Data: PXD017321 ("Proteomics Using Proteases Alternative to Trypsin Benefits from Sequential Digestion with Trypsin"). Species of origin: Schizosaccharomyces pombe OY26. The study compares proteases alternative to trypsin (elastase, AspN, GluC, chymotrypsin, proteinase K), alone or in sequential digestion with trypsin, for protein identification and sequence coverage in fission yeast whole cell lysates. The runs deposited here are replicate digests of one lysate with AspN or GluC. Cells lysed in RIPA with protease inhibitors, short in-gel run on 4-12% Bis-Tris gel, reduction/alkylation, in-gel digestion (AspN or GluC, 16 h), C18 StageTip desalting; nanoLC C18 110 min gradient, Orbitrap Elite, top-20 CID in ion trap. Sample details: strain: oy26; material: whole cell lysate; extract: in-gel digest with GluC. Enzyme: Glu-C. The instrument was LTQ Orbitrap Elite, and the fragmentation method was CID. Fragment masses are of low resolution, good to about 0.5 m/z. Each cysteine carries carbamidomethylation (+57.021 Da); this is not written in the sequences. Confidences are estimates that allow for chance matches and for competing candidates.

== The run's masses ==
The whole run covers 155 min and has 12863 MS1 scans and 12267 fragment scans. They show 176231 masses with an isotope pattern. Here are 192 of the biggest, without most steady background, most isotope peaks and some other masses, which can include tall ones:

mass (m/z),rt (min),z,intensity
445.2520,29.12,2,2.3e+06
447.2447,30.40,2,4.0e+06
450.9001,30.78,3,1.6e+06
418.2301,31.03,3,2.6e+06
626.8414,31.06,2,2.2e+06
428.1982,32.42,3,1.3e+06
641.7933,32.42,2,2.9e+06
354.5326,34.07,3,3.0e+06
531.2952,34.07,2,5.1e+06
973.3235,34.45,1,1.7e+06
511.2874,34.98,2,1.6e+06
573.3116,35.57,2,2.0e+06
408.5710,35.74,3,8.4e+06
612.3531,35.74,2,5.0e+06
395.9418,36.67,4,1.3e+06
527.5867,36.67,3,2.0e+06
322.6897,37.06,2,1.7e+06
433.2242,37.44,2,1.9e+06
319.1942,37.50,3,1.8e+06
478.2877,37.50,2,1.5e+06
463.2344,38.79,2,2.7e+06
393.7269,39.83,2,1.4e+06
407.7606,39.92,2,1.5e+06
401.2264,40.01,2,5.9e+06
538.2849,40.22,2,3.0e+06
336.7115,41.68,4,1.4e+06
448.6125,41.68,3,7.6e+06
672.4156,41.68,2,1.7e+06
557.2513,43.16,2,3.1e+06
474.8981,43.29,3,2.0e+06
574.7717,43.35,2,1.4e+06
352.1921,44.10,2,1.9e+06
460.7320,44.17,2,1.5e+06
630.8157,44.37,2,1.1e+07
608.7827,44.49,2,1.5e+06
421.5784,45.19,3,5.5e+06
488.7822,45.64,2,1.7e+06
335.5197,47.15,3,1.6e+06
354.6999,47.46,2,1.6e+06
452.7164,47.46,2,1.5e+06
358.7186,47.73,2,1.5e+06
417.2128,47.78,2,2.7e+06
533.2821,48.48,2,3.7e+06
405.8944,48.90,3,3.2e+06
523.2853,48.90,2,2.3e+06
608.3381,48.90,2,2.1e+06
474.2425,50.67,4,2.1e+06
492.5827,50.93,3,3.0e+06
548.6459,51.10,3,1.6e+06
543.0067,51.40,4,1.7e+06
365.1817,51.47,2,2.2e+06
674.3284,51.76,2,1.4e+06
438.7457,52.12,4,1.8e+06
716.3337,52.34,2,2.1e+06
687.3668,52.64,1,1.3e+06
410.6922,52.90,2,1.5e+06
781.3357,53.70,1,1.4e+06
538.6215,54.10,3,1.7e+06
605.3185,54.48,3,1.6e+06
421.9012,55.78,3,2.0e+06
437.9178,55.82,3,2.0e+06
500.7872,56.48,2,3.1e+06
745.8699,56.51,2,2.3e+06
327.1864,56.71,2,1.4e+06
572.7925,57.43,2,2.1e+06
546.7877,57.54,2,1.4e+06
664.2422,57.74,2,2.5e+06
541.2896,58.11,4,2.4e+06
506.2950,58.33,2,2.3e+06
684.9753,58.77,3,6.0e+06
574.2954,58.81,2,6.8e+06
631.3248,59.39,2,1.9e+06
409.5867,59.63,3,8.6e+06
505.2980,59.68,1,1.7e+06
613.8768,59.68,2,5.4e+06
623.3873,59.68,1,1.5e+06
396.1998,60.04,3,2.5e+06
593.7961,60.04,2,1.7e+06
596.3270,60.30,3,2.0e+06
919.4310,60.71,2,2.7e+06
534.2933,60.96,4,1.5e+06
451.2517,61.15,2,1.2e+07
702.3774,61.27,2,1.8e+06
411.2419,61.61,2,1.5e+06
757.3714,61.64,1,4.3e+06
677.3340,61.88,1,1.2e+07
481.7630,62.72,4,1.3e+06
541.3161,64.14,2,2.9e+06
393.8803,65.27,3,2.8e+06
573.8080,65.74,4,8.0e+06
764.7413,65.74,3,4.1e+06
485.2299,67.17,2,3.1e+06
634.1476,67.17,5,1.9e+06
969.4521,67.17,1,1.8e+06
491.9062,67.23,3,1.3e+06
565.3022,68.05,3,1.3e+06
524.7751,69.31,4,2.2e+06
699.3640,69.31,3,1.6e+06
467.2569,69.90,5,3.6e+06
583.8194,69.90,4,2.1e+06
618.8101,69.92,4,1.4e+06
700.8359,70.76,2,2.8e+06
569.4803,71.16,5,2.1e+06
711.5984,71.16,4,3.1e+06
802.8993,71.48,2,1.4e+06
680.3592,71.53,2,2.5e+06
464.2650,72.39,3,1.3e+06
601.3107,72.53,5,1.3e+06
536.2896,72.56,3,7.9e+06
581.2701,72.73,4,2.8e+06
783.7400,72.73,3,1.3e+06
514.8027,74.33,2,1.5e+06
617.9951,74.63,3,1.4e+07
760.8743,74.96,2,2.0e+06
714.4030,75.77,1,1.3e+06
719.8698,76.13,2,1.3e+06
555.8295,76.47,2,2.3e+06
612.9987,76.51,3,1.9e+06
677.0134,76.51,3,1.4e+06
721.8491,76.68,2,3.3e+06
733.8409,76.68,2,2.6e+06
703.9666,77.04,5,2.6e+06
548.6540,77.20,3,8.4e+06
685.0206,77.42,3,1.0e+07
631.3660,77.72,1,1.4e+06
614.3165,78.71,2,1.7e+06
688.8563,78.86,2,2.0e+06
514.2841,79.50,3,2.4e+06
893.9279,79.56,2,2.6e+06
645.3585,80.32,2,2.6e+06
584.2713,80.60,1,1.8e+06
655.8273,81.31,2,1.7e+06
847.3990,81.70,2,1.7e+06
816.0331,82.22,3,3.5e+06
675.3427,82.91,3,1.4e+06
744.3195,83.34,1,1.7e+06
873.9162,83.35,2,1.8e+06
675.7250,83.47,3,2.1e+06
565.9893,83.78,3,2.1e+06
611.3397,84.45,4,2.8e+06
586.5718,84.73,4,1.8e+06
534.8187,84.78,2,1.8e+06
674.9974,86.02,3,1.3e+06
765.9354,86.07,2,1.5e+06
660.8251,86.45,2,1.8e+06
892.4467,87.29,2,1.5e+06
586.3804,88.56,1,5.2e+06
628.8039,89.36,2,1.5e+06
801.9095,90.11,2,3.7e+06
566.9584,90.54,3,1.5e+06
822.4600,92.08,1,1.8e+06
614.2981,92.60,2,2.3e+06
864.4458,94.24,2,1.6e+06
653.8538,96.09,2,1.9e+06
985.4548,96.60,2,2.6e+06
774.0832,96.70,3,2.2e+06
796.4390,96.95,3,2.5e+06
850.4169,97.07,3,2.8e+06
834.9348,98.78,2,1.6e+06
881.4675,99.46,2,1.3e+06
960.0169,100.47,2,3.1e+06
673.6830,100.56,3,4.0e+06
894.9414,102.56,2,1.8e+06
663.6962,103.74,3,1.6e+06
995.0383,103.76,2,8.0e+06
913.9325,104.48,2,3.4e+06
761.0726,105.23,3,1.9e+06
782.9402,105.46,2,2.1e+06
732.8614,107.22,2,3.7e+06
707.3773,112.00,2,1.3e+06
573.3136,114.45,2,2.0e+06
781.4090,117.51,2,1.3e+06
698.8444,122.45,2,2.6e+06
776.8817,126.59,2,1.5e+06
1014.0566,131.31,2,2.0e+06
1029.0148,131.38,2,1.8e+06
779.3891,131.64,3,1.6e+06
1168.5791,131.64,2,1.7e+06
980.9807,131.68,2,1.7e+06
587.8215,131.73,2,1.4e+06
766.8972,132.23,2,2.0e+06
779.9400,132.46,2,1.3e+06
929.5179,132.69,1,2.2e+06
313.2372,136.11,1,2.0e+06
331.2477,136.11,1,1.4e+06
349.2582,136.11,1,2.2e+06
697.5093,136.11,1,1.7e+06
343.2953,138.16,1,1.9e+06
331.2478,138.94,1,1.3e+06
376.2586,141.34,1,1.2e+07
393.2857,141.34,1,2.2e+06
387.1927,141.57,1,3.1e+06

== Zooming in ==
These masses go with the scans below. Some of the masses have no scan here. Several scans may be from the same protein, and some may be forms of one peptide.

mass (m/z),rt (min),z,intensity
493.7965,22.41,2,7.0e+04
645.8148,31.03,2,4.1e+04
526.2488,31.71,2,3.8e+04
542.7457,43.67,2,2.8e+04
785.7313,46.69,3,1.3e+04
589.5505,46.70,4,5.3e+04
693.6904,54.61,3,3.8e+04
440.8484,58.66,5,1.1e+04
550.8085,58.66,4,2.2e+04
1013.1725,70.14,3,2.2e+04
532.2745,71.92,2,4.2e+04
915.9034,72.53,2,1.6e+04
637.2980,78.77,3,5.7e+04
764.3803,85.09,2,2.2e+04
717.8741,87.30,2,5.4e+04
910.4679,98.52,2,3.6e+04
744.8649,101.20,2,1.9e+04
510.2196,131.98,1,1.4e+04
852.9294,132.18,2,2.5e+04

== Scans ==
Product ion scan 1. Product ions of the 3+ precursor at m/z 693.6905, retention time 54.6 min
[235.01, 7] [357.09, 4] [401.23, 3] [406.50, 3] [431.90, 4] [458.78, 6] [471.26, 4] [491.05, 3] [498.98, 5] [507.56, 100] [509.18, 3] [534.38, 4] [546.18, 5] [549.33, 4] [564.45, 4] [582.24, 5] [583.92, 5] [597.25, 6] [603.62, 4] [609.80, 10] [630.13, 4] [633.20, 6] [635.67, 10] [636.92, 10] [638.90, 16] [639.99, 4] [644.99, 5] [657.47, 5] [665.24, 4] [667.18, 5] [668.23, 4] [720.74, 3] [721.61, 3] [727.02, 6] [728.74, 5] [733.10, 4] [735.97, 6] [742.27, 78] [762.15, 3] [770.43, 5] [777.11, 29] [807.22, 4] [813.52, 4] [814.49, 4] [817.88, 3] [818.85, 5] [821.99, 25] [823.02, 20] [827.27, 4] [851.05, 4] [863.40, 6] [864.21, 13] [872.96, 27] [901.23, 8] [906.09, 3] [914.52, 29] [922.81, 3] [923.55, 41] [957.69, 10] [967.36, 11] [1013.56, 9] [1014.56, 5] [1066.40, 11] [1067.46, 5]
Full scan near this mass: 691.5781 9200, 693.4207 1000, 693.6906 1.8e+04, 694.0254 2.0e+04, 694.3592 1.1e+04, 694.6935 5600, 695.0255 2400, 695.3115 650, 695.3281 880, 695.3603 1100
Assignments: none
Match: no peptide assigned

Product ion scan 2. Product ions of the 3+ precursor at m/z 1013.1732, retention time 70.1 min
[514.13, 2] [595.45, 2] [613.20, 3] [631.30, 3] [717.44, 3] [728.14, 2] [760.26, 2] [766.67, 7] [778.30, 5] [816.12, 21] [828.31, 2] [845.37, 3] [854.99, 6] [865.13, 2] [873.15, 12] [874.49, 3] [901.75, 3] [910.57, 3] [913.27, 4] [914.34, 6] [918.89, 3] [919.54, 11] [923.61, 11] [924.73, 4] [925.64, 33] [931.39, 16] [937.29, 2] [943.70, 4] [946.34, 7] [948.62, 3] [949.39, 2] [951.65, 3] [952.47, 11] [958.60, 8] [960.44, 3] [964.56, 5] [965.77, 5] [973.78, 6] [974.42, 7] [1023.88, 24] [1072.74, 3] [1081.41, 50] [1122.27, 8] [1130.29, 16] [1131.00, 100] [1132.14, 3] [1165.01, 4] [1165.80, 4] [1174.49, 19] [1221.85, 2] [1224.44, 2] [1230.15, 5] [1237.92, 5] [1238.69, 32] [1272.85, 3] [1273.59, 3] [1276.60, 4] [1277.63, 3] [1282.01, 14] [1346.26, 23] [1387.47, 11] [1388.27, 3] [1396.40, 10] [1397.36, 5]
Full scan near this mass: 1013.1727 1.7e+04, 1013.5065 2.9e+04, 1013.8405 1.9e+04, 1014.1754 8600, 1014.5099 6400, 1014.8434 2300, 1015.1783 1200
Assignments:
778.30: y7
816.12: b15++
873.15: b16++
923.61: b17++
1023.88: b19++
1081.41: b20++
1131.00: b21++
1282.01: b24++
1396.40: b26++
931.39: b26+++
1387.47: b26-H2O++
1174.49: b22++ or y11-H2O
Match: STSIRNSTVTNDRVVNTTVDVSQSQTVE (confidence 0.99)
From: Protein sum2 (sum2, Q9HGL3)

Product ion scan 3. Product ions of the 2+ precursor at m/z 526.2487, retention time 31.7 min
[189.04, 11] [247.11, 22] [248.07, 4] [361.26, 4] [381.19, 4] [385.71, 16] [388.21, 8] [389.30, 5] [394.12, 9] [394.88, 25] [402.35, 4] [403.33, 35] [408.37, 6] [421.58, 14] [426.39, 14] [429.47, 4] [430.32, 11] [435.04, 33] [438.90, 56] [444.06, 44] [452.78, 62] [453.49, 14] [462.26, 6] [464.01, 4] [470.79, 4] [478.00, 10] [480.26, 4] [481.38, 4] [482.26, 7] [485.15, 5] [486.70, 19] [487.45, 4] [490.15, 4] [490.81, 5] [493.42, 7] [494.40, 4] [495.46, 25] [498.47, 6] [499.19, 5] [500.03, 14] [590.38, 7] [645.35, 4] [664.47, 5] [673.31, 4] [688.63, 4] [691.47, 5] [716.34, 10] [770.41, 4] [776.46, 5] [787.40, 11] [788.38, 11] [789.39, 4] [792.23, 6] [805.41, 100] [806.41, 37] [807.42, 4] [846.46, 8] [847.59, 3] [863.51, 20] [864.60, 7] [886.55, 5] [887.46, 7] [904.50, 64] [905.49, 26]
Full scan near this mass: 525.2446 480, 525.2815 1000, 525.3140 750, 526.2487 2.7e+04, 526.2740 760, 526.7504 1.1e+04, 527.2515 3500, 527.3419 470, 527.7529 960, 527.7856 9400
Assignments:
247.11: y2
361.26: y3
462.26: y4
863.51: y8
189.04: b2
388.21: b4
590.38: b6
691.47: b7
805.41: b8
403.33: b8++
904.50: b9
452.78: b9++
846.46: y8-NH3
485.15: b5-H2O
673.31: b7-H2O
787.40: b8-H2O
886.55: b9-H2O
887.46: b9-NH3
806.41: b8 M+1
847.59: y8-NH3 M+1
864.60: y8 M+1
905.49: b9 M+1
Match: TSAKDSTNVE (confidence 0.99)
From: GTP-binding protein ypt1 (ypt1, P11620)

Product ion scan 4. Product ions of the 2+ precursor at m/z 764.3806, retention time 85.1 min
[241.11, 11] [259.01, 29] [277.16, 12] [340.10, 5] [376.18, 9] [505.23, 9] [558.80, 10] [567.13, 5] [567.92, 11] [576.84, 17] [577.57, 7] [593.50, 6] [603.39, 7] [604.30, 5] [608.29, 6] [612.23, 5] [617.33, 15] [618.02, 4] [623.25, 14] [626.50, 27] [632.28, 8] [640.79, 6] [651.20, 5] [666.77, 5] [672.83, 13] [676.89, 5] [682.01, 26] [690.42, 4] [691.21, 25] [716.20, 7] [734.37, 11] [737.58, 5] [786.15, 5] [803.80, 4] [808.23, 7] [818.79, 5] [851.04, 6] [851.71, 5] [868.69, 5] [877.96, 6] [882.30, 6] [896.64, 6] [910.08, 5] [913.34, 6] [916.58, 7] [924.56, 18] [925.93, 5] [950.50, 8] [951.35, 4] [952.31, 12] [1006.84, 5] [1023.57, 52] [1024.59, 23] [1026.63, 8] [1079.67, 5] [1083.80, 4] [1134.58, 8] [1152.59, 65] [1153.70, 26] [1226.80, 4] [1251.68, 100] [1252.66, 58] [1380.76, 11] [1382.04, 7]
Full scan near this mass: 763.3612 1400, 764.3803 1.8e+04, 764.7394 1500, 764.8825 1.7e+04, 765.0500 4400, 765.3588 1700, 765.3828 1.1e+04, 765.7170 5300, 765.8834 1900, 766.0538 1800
Assignments:
277.16: y2
376.18: y3
505.23: y4
604.30: y5
913.34: y8
1026.63: y9
924.56: b9
1023.57: b10
1152.59: b11
576.84: b11++
1251.68: b12
626.50: b12++
1380.76: b13
734.37: b7-H2O
1134.58: b11-H2O
567.92: b11-H2O++
682.01: b13-H2O++
1024.59: b10 M+1
1153.70: b11 M+1
1252.66: b12 M+1
Match: TTVSLLHGDVEVEE (confidence 0.99)
From: Pre-rRNA-processing protein rix1 (rix1, P87243)

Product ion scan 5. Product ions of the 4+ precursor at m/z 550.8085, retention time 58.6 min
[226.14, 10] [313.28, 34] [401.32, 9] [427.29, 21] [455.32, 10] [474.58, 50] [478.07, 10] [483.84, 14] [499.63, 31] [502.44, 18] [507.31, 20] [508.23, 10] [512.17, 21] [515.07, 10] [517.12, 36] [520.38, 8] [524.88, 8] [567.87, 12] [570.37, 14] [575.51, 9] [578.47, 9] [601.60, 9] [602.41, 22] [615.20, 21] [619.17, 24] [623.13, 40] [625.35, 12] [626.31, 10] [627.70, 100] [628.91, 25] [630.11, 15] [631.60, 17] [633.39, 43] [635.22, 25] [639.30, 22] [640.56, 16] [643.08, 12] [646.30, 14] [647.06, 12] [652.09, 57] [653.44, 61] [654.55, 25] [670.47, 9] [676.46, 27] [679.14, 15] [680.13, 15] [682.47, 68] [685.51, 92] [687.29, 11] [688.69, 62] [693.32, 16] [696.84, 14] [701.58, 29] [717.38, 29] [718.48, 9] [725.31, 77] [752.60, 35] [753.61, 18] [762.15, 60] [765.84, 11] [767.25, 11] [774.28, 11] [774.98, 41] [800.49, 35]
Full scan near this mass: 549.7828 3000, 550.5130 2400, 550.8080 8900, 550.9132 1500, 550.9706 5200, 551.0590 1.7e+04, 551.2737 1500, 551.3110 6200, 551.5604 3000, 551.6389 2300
Assignments:
602.41: y5
717.38: y6
575.51: y10++
639.30: y11++
725.31: y13++
682.47: y18+++
427.29: b4
653.44: b6
752.60: b7
627.70: b12++
474.58: y8++ or y4
654.55: b6 M+1
718.48: y6 M+1
753.61: b7 M+1
Match: GVNRLLVGNKSDMVDKKVVE (confidence 0.99)
From: GTP-binding protein ypt1 (ypt1, P11620)

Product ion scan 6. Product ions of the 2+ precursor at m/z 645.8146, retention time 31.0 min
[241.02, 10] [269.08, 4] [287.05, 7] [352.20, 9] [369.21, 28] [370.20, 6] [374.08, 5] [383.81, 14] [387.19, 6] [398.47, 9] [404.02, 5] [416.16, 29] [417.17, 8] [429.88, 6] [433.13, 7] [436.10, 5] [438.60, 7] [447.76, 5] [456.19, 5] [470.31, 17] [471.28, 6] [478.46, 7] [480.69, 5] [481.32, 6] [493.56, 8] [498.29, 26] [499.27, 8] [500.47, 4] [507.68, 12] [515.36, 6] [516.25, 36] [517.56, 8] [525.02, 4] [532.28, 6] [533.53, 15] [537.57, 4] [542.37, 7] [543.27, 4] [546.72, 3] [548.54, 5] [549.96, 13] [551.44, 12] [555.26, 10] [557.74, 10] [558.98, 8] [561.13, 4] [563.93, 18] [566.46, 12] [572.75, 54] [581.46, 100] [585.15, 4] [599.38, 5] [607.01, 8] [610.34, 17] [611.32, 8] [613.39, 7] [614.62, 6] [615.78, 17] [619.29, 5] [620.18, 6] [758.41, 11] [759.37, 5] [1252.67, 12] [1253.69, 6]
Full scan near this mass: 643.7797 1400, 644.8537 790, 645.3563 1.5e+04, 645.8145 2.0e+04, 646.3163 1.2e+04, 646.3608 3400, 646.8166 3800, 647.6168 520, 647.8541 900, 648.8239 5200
Assignments: none
Match: no reliable match

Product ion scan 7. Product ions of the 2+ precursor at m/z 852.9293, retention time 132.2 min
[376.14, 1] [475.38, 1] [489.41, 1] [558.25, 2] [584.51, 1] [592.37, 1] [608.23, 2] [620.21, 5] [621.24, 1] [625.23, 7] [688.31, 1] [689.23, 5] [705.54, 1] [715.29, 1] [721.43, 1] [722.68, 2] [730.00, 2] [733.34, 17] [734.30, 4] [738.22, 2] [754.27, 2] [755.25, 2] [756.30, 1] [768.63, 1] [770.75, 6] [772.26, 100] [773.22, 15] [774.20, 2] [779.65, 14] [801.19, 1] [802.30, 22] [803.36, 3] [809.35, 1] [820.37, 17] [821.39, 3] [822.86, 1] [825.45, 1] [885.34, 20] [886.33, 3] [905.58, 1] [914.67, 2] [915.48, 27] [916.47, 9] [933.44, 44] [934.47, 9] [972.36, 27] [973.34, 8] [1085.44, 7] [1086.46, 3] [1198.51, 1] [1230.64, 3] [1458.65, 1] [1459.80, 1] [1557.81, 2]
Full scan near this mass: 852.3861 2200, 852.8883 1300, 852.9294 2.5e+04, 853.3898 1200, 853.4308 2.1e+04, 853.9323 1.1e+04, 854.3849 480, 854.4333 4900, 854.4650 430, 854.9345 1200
Assignments:
772.26: y7
885.34: y8
972.36: y9
1085.44: y10
376.14: b3
620.21: b5
733.34: b6
820.37: b7
933.44: b8
1230.64: b11
1458.65: b13
754.27: y7-H2O
755.25: y7-NH3
802.30: b7-H2O
915.48: b8-H2O
621.24: b5 M+1
734.30: b6 M+1
756.30: y7-NH3 M+1
773.22: y7 M+1
821.39: b7 M+1
886.33: y8 M+1
916.47: b8-H2O M+1
934.47: b8 M+1
973.34: y9 M+1
1086.46: y10 M+1
1459.80: b13 M+1
Match: FLDMLLSLPAENNVE (confidence 0.99)
From: GYF domain-containing protein mpd2 (mpd2, O36025)

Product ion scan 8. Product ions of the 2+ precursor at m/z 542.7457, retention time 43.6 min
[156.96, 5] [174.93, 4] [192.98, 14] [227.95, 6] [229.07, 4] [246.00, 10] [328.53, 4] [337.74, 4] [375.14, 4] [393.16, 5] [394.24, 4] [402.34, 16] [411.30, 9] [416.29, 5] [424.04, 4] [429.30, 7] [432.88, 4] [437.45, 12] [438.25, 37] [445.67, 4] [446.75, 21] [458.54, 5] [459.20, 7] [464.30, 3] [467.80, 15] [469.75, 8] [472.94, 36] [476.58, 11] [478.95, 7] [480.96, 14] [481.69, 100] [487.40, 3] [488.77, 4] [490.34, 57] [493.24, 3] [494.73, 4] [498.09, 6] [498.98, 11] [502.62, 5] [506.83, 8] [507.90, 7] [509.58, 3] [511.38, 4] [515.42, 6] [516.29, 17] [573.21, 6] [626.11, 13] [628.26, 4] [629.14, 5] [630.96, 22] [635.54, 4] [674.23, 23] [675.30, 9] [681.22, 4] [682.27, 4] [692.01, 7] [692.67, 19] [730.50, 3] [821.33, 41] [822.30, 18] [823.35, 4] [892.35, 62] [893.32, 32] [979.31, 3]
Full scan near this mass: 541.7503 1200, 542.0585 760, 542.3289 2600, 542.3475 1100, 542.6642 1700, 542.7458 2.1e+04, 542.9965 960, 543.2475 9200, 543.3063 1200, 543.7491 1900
Assignments:
192.98: y2
626.11: y6
459.20: b4
573.21: b5
674.23: b6
821.33: b7
892.35: b8
446.75: b8++
979.31: b9
490.34: b9++
174.93: y2-H2O
246.00: y3-H2O
393.16: y4-H2O
411.30: b7++ or y4
675.30: b6 M+1
822.30: b7 M+1
893.32: b8 M+1
Match: RMGNNTFASS (confidence 0.99)
From: GTP-binding protein ypt1 (ypt1, P11620)

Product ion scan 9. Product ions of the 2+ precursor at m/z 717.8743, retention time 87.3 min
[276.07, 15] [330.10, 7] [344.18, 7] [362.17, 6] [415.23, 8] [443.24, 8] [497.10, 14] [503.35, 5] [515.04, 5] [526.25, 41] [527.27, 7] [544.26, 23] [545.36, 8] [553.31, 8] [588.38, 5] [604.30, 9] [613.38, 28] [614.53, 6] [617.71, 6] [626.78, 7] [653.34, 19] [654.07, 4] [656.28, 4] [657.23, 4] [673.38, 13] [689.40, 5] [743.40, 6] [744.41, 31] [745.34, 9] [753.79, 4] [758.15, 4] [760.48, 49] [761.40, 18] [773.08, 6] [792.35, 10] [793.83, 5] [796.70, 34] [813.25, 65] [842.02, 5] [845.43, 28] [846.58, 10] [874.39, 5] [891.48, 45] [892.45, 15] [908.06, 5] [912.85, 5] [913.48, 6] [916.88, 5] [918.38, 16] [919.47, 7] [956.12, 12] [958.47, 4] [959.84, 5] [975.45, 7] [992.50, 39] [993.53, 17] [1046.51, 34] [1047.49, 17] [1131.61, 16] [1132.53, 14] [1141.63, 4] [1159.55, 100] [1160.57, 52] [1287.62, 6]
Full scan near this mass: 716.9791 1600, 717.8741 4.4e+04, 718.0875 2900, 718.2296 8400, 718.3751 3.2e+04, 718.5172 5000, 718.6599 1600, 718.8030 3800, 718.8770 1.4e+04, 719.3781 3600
Assignments:
276.07: y2
673.38: y5
760.48: y6
891.48: y7
992.50: y8
497.10: y8++
553.31: y9++
626.78: y10++
330.10: b3
443.24: b4
544.26: b5
918.38: b8
1046.51: b9
1159.55: b10
1287.62: b11
656.28: y5-NH3
743.40: y6-NH3
874.39: y7-NH3
975.45: y8-NH3
653.34: y11-H2O++
526.25: b5-H2O
657.23: b6-H2O
744.41: b7-H2O
1141.63: b10-H2O
415.23: a4
1131.61: a10
545.36: b5 M+1
761.40: y6 M+1
892.45: y7 M+1
919.47: b8 M+1
993.53: y8 M+1
1047.49: b9 M+1
1160.57: b10 M+1
Match: (pyro)-QAFLTMSRQIKE (confidence 0.99)
From: GTP-binding protein ypt1 (ypt1, P11620)

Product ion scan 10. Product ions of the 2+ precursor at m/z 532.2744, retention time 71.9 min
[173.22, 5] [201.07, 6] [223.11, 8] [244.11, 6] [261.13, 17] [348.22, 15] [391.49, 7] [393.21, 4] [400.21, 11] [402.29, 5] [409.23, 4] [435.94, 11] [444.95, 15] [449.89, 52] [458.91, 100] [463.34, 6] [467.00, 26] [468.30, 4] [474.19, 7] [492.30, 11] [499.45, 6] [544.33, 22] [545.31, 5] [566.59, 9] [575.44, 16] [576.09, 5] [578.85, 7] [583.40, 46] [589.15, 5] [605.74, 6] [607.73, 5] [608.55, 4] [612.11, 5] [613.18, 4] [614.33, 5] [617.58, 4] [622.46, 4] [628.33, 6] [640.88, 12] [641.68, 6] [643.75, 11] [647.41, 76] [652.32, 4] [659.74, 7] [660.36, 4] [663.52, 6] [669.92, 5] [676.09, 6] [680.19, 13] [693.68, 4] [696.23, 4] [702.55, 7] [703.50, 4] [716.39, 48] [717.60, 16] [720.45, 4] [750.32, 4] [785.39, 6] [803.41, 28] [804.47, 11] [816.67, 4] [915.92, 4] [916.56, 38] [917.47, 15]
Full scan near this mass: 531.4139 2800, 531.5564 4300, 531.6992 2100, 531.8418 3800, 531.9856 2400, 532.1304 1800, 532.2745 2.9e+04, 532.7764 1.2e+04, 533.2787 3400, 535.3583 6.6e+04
Assignments:
261.13: y2
348.22: y3
544.33: y5
716.39: b6
803.41: b7
916.56: b8
458.91: b8++
785.39: b7-H2O
492.30: a4
545.31: y5 M+1
804.47: b7 M+1
917.47: b8 M+1
Match: SRFEPVSLE (confidence 0.95)
From: Pre-rRNA-processing protein rix1 (rix1, P87243)

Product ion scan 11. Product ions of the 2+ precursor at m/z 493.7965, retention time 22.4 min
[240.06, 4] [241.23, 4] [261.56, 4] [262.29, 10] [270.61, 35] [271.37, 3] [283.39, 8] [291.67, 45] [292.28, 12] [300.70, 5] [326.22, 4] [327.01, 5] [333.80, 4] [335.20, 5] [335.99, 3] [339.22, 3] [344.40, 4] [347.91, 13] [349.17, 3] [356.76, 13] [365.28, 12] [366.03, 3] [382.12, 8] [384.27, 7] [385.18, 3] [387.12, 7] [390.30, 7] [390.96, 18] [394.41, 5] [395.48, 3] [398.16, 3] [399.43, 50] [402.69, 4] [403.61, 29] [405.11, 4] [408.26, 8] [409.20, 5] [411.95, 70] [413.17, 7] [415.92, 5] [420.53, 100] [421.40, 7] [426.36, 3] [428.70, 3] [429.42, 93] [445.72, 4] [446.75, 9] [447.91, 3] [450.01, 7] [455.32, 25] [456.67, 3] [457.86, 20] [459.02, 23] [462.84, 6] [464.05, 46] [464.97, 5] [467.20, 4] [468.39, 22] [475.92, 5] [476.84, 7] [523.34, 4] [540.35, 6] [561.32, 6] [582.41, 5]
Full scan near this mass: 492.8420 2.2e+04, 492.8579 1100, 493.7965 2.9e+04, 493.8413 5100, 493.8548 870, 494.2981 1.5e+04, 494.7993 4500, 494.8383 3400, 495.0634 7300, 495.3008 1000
Assignments: none
Match: none found

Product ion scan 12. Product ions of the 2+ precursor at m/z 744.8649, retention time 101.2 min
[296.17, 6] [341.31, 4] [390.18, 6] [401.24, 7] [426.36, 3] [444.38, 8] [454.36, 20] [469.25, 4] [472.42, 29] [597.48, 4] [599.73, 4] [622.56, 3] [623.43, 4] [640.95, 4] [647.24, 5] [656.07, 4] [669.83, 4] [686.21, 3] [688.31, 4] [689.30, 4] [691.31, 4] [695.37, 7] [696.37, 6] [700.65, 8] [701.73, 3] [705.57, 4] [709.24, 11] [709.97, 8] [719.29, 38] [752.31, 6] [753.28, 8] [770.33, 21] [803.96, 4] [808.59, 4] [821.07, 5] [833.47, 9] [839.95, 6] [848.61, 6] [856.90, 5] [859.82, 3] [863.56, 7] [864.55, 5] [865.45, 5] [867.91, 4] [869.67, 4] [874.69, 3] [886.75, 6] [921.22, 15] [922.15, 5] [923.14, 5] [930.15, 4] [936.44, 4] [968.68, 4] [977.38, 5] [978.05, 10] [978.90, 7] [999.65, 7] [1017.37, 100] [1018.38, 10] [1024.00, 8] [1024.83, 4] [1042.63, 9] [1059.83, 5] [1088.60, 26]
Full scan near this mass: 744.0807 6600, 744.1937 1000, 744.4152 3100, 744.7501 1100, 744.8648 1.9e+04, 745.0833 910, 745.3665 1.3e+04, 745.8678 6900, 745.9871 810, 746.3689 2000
Assignments:
719.29: y6
833.47: y7
1017.37: y9
1088.60: y10
401.24: b4
472.42: b5
770.33: b8
454.36: b5-H2O
752.31: b8-H2O
1018.38: y9 M+1
Match: SSILAPSNPPFETE (confidence 0.90)
From: Pre-rRNA-processing protein rix1 (rix1, P87243)

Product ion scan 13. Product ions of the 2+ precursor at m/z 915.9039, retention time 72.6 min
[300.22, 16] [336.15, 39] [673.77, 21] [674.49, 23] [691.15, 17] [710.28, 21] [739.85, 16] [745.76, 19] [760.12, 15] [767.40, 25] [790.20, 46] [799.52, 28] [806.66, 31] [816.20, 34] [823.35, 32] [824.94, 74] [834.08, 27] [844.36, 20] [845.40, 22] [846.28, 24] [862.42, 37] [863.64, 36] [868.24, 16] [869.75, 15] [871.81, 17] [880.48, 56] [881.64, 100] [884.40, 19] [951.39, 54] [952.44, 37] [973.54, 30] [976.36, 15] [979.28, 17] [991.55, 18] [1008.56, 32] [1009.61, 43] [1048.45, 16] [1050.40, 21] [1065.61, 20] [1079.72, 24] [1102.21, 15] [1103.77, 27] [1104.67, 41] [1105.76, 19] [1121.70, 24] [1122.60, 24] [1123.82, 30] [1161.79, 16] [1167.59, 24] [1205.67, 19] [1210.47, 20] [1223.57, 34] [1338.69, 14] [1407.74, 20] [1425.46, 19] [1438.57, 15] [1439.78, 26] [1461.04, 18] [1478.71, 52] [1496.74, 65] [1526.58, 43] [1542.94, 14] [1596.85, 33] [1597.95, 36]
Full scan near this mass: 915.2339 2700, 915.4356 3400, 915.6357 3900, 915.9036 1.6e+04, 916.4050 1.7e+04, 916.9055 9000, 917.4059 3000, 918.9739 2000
Assignments:
336.15: y3
823.35: y8
951.39: y9
1121.70: y11
1438.57: y14
1596.85: y16
710.28: b7
767.40: b8
880.48: b9
1008.56: b10
1205.67: y12-NH3
862.42: b9-H2O
991.55: b10-NH3
1407.74: b14-NH3
952.44: y9 M+1
1597.95: y16 M+1
Match: SFASTDTGLQNNSTATSE (confidence 0.90)
From: Pre-rRNA-processing protein rix1 (rix1, P87243)

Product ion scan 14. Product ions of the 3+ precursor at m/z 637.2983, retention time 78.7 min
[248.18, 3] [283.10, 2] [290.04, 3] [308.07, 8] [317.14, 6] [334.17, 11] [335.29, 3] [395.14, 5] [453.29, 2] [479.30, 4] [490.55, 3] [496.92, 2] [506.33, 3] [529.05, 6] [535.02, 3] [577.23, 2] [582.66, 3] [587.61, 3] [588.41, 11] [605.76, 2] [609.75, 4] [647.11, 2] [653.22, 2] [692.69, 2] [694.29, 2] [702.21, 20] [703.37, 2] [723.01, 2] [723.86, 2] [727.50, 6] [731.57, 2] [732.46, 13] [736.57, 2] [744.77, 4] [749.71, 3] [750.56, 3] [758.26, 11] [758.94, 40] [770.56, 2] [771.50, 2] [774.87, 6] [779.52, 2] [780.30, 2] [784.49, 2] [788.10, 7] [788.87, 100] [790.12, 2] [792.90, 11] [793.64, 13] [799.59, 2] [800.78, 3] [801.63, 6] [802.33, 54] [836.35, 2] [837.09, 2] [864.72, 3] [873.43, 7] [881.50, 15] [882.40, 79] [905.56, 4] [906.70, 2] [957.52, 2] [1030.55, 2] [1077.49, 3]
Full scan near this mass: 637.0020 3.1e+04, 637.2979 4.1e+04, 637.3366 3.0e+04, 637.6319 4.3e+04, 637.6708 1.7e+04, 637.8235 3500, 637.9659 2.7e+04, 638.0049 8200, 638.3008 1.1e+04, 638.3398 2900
Assignments:
308.07: y2
395.14: y3
702.21: b11++
758.26: b12++
802.33: b13++
792.90: b13-H2O++
283.10: a2
588.41: y14+++ or b14+++
882.40: y14++ or b14++
Match: FYKPKQSFFDNISCE (confidence 0.99)
From: Protein sum2 (sum2, Q9HGL3)

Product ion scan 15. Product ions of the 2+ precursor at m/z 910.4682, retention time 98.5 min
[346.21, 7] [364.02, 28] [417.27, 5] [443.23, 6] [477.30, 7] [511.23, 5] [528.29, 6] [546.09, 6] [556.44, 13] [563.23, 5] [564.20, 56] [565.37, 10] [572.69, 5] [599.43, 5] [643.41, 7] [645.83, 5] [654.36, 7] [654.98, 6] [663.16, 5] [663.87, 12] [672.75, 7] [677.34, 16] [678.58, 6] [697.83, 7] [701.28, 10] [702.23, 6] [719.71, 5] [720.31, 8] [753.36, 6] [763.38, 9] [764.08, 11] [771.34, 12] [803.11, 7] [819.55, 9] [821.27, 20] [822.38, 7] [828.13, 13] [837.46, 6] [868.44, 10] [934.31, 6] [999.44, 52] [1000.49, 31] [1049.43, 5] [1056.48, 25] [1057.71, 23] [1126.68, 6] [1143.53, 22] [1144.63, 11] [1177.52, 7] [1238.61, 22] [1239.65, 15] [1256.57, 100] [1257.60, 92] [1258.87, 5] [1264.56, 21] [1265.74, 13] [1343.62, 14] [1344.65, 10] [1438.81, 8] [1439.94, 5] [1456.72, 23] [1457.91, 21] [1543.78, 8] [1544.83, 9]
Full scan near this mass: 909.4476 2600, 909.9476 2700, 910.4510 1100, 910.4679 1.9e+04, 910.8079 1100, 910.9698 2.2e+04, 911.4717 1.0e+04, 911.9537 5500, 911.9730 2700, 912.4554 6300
Assignments:
364.02: y3
477.30: y4
564.20: y5
677.34: y6
821.27: y8
934.31: y9
1049.43: y10
1177.52: y11
1264.56: y12
443.23: b4
643.41: b6
771.34: b7
999.44: b9
1056.48: b10
1143.53: b11
1256.57: b12
1343.62: b13
1456.72: b14
1543.78: b15
546.09: y5-H2O
868.44: b8-H2O
1238.61: b12-H2O
1438.81: b14-H2O
528.29: a5
565.37: y5 M+1
822.38: y8 M+1
1000.49: b9 M+1
1144.63: b11 M+1
1239.65: b12-H2O M+1
1257.60: b12 M+1
1265.74: y12 M+1
1344.65: b13 M+1
1439.94: b14-H2O M+1
1457.91: b14 M+1
1544.83: b15 M+1
Match: SLNQLSKDLGSISLSEE (confidence 0.99)
From: GYF domain-containing protein mpd2 (mpd2, O36025)

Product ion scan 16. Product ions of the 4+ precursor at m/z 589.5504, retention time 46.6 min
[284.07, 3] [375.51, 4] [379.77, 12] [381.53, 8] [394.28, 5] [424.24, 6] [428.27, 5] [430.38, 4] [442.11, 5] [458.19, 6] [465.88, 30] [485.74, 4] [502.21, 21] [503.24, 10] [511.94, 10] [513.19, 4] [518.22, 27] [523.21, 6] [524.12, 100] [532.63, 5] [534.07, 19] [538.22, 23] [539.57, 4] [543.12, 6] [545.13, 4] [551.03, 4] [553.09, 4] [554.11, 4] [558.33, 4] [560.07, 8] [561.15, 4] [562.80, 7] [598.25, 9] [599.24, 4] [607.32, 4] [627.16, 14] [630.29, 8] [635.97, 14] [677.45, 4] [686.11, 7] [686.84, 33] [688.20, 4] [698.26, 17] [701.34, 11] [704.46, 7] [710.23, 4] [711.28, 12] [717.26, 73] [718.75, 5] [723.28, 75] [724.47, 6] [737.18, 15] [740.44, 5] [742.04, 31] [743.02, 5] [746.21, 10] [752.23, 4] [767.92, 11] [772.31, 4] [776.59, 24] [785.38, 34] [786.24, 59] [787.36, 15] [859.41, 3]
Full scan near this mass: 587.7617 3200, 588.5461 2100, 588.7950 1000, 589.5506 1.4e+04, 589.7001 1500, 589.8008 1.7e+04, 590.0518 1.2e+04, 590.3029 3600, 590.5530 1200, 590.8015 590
Assignments:
502.21: y4
630.29: y5
701.34: y6
772.31: y7
859.41: y8
465.88: y9++
635.97: y12++
686.84: y13++
785.38: y15++
524.12: y15+++
723.28: y21+++
558.33: b6
786.24: b8
607.32: b12++
598.25: b12-H2O++
787.36: b8 M+1
Match: TSGPSKEVPTTQPDASAAKPRTE (confidence 0.99)
From: Protein sum2 (sum2, Q9HGL3)

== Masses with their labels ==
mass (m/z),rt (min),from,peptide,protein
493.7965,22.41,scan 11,not assigned,-
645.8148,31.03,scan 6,not assigned,-
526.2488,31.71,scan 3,TSAKDSTNVE,ypt1
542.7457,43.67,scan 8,RMGNNTFASS,ypt1
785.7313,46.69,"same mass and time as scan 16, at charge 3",TSGPSKEVPTTQPDASAAKPRTE,sum2
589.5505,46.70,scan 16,TSGPSKEVPTTQPDASAAKPRTE,sum2
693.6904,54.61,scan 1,not assigned,-
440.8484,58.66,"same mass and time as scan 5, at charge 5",GVNRLLVGNKSDMVDKKVVE,ypt1
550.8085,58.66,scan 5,GVNRLLVGNKSDMVDKKVVE,ypt1
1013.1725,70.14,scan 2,STSIRNSTVTNDRVVNTTVDVSQSQTVE,sum2
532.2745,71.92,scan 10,SRFEPVSLE,rix1
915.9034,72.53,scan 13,SFASTDTGLQNNSTATSE,rix1
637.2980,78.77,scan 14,FYKPKQSFFDNISCE,sum2
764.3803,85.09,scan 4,TTVSLLHGDVEVEE,rix1
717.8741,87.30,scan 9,(pyro)-QAFLTMSRQIKE,ypt1
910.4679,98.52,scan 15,SLNQLSKDLGSISLSEE,mpd2
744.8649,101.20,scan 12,SSILAPSNPPFETE,rix1
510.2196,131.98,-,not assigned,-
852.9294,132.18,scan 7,FLDMLLSLPAENNVE,mpd2

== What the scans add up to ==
- Scans 2, 14 and 16: 3 peptides of Protein sum2 (sum2, Q9HGL3). These scans cover residues 257-307 and 336-350 of its 426 residues.
- Scans 3, 5, 8 and 9: 4 peptides of GTP-binding protein ypt1 (ypt1, P11620). These scans cover residues 113-132 and 150-181 of its 203 residues.
- Scans 4, 10, 12 and 13: 4 peptides of Pre-rRNA-processing protein rix1 (rix1, P87243). These scans cover residues 597-605, 624-637, 651-668 and 719-732 of its 828 residues.
- Scans 7 and 15: 2 peptides of GYF domain-containing protein mpd2 (mpd2, O36025). These scans cover residues 562-578 and 892-906 of its 992 residues.